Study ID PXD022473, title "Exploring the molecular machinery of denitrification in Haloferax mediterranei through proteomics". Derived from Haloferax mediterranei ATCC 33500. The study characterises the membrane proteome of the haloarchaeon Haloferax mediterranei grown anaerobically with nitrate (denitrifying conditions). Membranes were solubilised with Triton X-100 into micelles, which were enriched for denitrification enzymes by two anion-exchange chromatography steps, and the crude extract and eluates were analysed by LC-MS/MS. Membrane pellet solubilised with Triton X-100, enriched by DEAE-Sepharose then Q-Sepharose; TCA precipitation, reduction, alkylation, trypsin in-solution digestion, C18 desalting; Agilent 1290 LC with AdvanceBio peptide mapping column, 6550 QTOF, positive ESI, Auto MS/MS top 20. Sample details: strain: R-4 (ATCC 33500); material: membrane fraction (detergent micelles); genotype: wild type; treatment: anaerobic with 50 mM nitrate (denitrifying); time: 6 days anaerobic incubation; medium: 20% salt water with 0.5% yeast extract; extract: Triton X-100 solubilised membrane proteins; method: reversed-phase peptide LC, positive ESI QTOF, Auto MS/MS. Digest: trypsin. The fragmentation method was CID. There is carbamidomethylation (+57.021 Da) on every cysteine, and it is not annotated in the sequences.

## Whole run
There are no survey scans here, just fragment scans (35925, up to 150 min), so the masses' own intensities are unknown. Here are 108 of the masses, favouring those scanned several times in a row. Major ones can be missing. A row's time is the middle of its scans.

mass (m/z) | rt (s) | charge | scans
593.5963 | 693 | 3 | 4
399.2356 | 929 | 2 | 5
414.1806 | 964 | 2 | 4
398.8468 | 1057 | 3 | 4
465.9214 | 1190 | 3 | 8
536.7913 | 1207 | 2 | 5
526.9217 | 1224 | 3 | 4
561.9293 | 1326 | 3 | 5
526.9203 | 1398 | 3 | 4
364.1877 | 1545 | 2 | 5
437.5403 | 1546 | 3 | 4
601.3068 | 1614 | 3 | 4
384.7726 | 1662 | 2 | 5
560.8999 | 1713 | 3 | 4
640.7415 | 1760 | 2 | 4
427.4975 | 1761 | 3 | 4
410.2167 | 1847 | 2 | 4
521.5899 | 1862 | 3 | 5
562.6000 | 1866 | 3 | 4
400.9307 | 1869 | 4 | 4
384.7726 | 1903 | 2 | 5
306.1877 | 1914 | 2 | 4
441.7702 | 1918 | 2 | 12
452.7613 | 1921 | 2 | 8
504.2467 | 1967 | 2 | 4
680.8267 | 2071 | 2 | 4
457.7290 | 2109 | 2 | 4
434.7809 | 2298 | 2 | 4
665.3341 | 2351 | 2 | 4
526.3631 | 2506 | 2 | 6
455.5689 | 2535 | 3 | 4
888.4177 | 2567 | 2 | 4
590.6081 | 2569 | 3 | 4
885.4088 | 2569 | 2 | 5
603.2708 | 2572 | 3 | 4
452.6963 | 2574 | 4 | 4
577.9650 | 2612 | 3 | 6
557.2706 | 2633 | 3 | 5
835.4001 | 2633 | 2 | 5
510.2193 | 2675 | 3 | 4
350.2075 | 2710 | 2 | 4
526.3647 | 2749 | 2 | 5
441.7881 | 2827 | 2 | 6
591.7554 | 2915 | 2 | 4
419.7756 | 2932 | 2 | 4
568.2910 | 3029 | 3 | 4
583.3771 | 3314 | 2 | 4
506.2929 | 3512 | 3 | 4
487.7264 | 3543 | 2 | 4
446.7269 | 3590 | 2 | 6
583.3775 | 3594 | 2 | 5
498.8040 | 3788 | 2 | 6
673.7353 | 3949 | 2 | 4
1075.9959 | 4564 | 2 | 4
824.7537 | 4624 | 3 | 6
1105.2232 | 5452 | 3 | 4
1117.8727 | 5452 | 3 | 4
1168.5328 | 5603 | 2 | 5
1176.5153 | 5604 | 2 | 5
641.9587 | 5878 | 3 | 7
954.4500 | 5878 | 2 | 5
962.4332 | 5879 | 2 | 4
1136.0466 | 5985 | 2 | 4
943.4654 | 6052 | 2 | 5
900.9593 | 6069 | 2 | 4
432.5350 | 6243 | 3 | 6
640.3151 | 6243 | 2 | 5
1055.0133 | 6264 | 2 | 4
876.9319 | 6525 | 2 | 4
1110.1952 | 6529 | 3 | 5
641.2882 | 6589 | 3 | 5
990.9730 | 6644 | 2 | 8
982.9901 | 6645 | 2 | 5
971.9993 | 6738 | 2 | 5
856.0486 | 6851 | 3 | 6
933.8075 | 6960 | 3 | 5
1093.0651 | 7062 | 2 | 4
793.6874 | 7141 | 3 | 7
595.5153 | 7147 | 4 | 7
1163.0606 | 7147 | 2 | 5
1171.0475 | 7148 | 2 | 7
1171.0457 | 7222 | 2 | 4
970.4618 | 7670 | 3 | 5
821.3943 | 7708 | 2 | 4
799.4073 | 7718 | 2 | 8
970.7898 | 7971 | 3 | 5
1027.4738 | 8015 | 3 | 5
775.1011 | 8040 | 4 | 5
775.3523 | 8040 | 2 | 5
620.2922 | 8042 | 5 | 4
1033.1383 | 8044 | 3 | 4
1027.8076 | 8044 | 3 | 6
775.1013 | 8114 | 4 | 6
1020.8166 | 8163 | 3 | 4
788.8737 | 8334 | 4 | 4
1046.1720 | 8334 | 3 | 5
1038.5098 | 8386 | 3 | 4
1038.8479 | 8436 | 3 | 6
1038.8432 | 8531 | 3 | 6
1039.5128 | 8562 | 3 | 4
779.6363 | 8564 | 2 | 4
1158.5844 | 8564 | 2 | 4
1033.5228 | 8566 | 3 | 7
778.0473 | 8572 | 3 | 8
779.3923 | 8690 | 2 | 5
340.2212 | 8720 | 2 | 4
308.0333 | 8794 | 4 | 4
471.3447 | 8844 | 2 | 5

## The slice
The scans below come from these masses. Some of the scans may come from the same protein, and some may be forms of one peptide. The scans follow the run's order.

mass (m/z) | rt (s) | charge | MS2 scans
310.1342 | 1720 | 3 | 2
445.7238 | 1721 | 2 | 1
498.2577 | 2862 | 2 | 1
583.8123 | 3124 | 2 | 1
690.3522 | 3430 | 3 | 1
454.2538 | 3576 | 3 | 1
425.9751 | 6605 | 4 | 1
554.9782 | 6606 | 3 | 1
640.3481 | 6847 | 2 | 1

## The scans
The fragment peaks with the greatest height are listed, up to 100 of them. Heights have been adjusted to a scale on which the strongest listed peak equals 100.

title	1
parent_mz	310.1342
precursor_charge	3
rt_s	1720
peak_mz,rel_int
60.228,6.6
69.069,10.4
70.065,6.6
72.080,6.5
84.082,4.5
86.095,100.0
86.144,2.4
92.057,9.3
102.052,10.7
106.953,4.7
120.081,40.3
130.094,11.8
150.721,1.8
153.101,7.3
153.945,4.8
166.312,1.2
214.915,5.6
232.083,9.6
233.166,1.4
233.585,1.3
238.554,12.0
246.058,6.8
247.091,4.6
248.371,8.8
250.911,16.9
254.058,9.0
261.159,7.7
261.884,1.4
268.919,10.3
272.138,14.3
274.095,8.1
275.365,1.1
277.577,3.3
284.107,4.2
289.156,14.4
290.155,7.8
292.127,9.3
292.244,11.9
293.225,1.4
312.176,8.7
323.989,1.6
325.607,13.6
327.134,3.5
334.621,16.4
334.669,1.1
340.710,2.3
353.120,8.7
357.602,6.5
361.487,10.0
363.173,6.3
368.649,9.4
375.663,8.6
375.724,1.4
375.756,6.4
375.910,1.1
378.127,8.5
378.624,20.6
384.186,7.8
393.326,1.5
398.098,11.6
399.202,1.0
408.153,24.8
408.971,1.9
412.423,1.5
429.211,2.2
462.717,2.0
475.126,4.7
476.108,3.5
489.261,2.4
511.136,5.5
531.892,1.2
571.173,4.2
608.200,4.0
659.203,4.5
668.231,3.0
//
Peak identities: no ion series assigned
Shortlist: no peptide assigned

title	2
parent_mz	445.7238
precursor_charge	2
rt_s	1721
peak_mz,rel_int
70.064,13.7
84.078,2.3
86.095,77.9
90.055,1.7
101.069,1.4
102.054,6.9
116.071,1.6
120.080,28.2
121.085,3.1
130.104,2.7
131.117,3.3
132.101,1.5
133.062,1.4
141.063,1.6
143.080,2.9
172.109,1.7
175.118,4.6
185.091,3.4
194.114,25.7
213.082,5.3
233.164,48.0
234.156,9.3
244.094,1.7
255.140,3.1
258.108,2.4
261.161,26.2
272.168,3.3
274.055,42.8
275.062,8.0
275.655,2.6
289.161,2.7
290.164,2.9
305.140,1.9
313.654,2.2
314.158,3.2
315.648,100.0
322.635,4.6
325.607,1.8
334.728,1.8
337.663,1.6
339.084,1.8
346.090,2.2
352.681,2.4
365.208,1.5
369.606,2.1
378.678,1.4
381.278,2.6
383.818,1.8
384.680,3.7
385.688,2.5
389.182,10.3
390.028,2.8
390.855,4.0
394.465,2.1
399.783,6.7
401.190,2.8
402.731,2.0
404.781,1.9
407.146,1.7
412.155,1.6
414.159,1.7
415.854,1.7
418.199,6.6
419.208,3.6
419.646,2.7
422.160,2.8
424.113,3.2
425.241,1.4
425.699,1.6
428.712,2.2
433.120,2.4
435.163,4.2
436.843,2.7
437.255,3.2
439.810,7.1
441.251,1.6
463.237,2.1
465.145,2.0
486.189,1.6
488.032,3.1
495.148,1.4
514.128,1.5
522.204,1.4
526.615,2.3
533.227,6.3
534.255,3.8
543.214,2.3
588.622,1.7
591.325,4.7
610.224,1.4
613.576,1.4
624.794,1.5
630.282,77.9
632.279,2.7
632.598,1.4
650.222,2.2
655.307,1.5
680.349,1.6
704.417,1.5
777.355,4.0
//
Peak identities:
175.118,y1
289.161,y3
418.199,y4
533.227,y5
630.282,y6
315.648,y6^2
777.355,y7
389.182,y7^2
261.161,b2
233.164,a2
244.094,internal EGG
70.064,Imm-P
86.095,Imm-L/I
102.054,Imm-E
120.080,Imm-F
121.085,Imm-F 13C
Shortlist:
- IFPDEGGR - 99%

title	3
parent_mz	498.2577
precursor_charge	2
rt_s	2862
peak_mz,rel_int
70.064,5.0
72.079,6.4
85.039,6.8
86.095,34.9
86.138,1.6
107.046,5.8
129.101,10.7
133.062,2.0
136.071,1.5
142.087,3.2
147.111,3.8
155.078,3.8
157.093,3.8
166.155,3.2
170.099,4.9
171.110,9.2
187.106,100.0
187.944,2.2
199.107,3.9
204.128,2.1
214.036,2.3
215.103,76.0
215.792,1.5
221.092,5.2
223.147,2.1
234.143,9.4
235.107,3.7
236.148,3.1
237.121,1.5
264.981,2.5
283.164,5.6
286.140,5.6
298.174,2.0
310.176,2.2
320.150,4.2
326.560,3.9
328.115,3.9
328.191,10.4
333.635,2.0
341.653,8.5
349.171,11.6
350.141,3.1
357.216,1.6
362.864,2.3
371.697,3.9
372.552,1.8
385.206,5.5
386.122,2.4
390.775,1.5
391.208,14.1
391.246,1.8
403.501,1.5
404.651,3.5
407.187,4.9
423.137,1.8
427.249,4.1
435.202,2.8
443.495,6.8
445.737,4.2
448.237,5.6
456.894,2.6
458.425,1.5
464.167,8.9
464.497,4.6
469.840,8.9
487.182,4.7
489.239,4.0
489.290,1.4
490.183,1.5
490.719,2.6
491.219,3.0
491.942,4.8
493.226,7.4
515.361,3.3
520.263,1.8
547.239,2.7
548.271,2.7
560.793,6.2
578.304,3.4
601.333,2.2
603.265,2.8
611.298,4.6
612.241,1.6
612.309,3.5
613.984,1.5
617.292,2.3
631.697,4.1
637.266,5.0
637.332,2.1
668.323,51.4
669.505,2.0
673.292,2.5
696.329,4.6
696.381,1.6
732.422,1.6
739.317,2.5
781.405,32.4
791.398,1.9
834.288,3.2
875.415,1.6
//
Peak identities:
147.111,y1
234.143,y2
349.171,y3
448.237,y4
611.298,y5
668.323,y6
781.405,y7
391.208,y7^2
215.103,b2
328.191,b3
385.206,b4
548.271,b5
129.101,y1-H2O
310.176,b3-H2O
187.106,a2
171.110,internal LG
221.092,internal GY
72.079,Imm-V
86.095,Imm-L/I
Shortlist:
- DVLGYVDSK - 99%

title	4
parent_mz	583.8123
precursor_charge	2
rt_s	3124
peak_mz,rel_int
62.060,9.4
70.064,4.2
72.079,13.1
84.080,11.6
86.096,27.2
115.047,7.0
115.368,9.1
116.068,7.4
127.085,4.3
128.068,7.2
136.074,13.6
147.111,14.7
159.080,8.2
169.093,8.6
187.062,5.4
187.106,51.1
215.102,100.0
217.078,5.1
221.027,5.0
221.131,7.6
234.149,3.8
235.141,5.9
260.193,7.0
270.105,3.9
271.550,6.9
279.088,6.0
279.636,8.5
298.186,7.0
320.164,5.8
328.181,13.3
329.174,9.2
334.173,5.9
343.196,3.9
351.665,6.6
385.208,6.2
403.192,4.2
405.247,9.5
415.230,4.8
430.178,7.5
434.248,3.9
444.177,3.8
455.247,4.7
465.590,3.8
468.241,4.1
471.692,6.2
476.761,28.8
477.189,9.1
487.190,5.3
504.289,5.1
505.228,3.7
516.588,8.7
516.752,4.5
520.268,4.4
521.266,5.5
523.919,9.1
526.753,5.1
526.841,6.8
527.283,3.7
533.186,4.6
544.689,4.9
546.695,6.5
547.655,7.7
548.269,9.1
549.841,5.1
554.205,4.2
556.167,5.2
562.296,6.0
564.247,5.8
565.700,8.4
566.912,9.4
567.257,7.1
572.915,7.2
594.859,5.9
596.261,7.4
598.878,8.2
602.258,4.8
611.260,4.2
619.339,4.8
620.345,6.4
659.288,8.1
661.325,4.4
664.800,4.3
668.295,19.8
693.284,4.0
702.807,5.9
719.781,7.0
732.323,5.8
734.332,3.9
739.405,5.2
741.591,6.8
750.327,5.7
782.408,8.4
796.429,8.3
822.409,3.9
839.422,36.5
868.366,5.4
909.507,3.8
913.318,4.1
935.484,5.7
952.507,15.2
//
Relative to scan 3, this peptide measures about 171.11 Da heavier. Recurring here: scan 3's b2, b4, b5 and y1. Moved by the same mass: that scan's y2 to 405.247 (y3 here), y3 to 520.268 (y4 here), y4 to 619.339 (y5 here), y5 to 782.408 (y6 here), y6 to 839.422 (y7 here).
Peak identities:
147.111,y1
405.247,y3
520.268,y4
619.339,y5
782.408,y6
839.422,y7
952.507,y8
476.761,y8^2
215.102,b2
328.181,b3
385.208,b4
548.269,b5
822.409,y7-NH3
935.484,y8-NH3
468.241,y8-NH3^2
187.106,a2
334.173,internal LGY
72.079,Imm-V
84.080,Imm-K-NH3
86.096,Imm-L/I
136.074,Imm-Y
Shortlist:
- DVLGYVDSK(+43.01)K - 85%

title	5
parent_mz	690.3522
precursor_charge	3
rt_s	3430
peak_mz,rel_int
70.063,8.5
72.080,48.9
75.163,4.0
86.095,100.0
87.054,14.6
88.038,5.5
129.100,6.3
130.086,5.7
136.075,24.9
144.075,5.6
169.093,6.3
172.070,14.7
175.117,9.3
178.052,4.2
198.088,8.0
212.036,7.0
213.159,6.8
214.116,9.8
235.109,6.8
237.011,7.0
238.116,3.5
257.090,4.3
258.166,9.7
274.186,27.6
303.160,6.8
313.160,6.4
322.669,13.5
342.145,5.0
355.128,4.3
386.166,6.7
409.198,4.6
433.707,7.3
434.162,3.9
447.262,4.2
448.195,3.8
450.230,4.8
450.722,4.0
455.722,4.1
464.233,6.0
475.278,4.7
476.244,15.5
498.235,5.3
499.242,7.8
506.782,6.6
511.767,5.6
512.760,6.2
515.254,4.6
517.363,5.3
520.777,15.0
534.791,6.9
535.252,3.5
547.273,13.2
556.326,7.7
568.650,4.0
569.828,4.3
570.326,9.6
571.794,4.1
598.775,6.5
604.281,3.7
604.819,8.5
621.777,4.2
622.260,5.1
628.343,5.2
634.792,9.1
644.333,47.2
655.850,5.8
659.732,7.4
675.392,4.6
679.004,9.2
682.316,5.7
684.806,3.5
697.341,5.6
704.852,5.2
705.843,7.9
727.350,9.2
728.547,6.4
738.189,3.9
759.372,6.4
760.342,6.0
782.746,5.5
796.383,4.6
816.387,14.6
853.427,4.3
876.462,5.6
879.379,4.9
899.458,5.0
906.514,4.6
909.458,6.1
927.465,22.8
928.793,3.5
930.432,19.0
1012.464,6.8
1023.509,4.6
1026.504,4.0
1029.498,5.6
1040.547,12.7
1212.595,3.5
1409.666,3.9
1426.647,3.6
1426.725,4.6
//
Peak identities:
175.117,y1
274.186,y2
476.244,y4
547.273,y5
644.333,y6
322.669,y6^2
759.372,y7
816.387,y8
930.432,y9
1029.498,y10
515.254,y10^2
571.794,y11^2
628.343,y12^2
235.109,b2
727.350,b6
927.465,b8
464.233,b8^2
1040.547,b9
520.777,b9^2
655.850,b12^2
1012.464,y10-NH3
796.383,b7-H2O
909.458,b8-H2O
455.722,b8-NH3^2
1023.509,b9-NH3
511.767,b9-H2O^2
704.852,b13-NH3^2
144.075,internal NG-CO
172.070,internal NG
213.159,internal LV
214.116,internal VN
386.166,internal VNGD
70.063,Imm-P
72.080,Imm-V
86.095,Imm-L/I
87.054,Imm-N
88.038,Imm-D
136.075,Imm-Y
Shortlist:
- YALNHQSILVNGDPASDVR - 99%

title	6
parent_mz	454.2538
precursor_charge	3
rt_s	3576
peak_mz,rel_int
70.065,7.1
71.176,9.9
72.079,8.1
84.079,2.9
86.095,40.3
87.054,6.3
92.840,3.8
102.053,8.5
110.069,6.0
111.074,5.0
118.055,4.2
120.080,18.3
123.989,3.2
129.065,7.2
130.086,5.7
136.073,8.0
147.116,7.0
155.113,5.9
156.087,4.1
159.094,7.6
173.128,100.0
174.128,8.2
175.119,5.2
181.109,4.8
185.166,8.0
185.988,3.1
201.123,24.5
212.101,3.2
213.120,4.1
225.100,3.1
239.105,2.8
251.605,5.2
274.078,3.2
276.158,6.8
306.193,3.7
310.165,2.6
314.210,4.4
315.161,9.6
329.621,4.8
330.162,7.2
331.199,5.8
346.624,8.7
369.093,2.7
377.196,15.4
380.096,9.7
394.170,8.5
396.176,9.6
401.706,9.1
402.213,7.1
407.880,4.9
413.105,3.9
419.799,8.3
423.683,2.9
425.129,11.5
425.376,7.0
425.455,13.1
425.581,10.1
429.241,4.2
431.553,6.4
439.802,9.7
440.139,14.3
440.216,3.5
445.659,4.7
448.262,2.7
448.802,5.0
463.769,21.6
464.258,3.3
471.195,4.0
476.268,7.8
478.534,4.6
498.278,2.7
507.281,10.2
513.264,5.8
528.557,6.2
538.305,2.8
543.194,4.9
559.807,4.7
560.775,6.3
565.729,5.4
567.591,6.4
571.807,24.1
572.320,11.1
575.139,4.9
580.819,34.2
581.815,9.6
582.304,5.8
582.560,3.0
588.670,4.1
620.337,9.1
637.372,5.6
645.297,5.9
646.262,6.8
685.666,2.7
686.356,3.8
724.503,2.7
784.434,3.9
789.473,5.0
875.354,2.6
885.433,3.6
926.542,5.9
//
Peak identities:
147.116,y1
276.158,y2
377.196,y3
476.268,y4
789.473,y7
926.542,y8
463.769,y8^2
507.281,y9^2
580.819,y10^2
637.372,y11^2
201.123,b2
130.086,y1-NH3
498.278,y9-H2O^2
571.807,y10-H2O^2
173.128,a2
225.100,internal SH
314.210,internal TLV
72.079,Imm-V
86.095,Imm-L/I
110.069,Imm-H
120.080,Imm-F
Shortlist:
- SLFSHTLVVTEK - 99%

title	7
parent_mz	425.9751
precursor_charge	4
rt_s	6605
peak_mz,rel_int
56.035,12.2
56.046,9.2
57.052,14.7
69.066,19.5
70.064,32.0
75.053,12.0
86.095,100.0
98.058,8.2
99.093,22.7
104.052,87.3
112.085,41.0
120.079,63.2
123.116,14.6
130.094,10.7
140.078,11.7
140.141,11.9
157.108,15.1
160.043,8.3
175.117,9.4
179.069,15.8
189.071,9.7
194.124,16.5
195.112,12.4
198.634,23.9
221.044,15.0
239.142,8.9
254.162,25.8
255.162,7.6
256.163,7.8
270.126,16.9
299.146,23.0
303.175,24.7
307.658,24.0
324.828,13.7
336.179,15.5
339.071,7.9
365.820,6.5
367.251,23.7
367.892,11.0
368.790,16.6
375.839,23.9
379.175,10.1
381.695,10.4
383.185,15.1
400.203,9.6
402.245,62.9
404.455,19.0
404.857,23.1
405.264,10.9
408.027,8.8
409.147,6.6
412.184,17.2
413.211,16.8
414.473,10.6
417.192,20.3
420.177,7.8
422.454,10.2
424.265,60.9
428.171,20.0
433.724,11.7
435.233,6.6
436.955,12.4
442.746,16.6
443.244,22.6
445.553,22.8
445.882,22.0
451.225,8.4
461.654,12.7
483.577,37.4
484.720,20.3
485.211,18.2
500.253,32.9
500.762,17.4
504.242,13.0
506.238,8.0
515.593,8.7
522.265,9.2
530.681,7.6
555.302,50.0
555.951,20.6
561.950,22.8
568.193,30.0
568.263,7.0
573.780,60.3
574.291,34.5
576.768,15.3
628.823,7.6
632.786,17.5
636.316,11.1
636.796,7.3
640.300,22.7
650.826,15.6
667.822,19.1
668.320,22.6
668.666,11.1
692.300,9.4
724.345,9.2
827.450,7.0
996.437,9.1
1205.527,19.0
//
Peak identities:
175.117,y1
303.175,y2
402.245,y3
500.253,y8^2
573.780,y9^2
667.822,y11^2
254.162,b2
367.251,b3
424.265,b4
555.302,b5
484.720,b8^2
157.108,y1-H2O
568.263,b10-NH3^2
70.064,Imm-P
86.095,Imm-L/I
104.052,Imm-M
112.085,Imm-R-NH3
120.079,Imm-F
668.320,y11^2 13C
Shortlist:
- RPIGMFDILAFVQR and a potassium ion in place of a proton (+37.956 Da), position not fixed by the fragments - 90%

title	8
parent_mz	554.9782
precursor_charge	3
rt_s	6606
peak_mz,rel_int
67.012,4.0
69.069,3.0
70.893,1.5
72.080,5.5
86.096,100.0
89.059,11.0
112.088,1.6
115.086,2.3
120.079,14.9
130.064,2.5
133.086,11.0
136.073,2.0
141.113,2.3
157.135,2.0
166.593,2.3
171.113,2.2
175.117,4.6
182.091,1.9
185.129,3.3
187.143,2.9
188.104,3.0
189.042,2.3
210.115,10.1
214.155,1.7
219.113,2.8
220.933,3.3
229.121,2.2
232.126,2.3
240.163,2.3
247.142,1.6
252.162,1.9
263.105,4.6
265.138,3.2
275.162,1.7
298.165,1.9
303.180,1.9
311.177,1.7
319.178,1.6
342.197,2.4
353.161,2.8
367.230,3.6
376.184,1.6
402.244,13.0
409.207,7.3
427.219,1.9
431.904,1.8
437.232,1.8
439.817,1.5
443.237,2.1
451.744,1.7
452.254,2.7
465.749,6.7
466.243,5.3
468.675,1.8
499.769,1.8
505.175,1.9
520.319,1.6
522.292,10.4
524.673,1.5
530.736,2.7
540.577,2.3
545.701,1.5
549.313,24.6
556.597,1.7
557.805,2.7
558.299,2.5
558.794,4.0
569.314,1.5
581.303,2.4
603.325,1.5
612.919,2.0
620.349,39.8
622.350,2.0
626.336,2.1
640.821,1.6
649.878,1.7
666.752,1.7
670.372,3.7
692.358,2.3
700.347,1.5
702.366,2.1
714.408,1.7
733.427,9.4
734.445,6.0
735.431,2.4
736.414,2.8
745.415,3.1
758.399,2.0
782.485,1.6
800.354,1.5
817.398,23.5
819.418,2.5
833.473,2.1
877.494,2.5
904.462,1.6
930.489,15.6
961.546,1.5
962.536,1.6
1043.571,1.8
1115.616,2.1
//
Compared with scan 7, the neutral mass is about 37.96 Da lighter. Shared peaks include scan 7's y1, y2 and y3. Shifted by that mass, divided by the ion's charge: that scan's b8^2 to 465.749.
Peak identities:
175.117,y1
303.180,y2
402.244,y3
549.313,y4
275.162,y4^2
620.349,y5
733.427,y6
961.546,y8
702.366,b6
817.398,b7
409.207,b7^2
930.489,b8
465.749,b8^2
1043.571,b9
522.292,b9^2
557.805,b10^2
603.325,y5-NH3
157.135,internal LA-CO
171.113,internal IG
185.129,internal LA
219.113,internal AF
247.142,internal FV
376.184,internal FDI
72.080,Imm-V
86.096,Imm-L/I
112.088,Imm-R-NH3
120.079,Imm-F
Shortlist:
- RPIGMFDILAFVQR - 99%

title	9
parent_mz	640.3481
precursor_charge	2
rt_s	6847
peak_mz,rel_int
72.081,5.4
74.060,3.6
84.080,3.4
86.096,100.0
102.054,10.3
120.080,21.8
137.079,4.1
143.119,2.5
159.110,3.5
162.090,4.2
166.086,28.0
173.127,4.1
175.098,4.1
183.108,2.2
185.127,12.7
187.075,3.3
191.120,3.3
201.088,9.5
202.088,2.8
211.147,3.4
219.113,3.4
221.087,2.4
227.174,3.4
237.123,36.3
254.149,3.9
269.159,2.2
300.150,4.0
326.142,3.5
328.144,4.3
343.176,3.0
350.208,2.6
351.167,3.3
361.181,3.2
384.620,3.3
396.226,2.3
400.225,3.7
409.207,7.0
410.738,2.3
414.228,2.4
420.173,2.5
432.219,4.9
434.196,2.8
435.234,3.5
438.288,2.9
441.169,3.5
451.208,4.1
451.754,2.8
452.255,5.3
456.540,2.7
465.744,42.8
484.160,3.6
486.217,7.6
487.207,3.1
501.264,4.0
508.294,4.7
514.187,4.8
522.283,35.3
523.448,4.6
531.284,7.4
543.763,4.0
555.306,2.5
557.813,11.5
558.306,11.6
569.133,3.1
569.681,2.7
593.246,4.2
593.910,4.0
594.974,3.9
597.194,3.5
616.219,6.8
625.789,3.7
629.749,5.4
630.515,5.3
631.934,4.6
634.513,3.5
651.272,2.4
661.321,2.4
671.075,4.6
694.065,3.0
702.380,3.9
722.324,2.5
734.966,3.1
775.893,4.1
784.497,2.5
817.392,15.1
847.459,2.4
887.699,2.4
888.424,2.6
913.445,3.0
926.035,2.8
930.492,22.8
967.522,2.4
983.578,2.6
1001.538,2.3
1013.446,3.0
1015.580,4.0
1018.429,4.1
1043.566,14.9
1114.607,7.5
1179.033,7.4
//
Compared with scan 8, this peptide measures about 383.23 Da lighter. Recurring here: that scan's b6, b7, b7^2, b8, b8^2, b9, b9^2 and b10^2. Shifted by that mass: that scan's y4 to 166.086 (y1 here), y5 to 237.123 (y2 here).
Peak identities:
166.086,y1
237.123,y2
350.208,y3
913.445,y8
555.306,b5
702.380,b6
817.392,b7
409.207,b7^2
930.492,b8
465.744,b8^2
1043.566,b9
522.283,b9^2
1114.607,b10
557.813,b10^2
219.113,y2-H2O
343.176,b6-NH3^2
1015.580,a9
185.127,internal LA
227.174,internal IL
86.096,Imm-L/I
120.080,Imm-F
Shortlist:
- RPIGMFDILAF - 99%

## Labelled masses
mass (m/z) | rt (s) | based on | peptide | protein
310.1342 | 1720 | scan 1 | unlabelled | -
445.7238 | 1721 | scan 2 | IFPDEGGR | rps4E
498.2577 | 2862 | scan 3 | DVLGYVDSK | rps4E
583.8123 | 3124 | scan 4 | DVLGYVDSK(+43.01)K | rps4E
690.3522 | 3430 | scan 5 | YALNHQSILVNGDPASDVR | rps4E
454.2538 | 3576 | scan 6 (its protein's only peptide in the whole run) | SLFSHTLVVTEK | sufB (rests on one peptide)
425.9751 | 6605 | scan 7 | RPIGMFDILAFVQR and a potassium ion in place of a proton (+37.956 Da), position not fixed by the fragments | rps4E
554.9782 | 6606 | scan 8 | RPIGMFDILAFVQR | rps4E
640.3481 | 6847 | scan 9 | RPIGMFDILAF | rps4E

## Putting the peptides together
- Scans 2, 3, 4, 5, 7, 8 and 9: 6 peptides of Small ribosomal subunit protein eS4 (rps4E, I3R7P7). These scans cover residues 45-54, 58-90 and 96-103 of its 233 residues.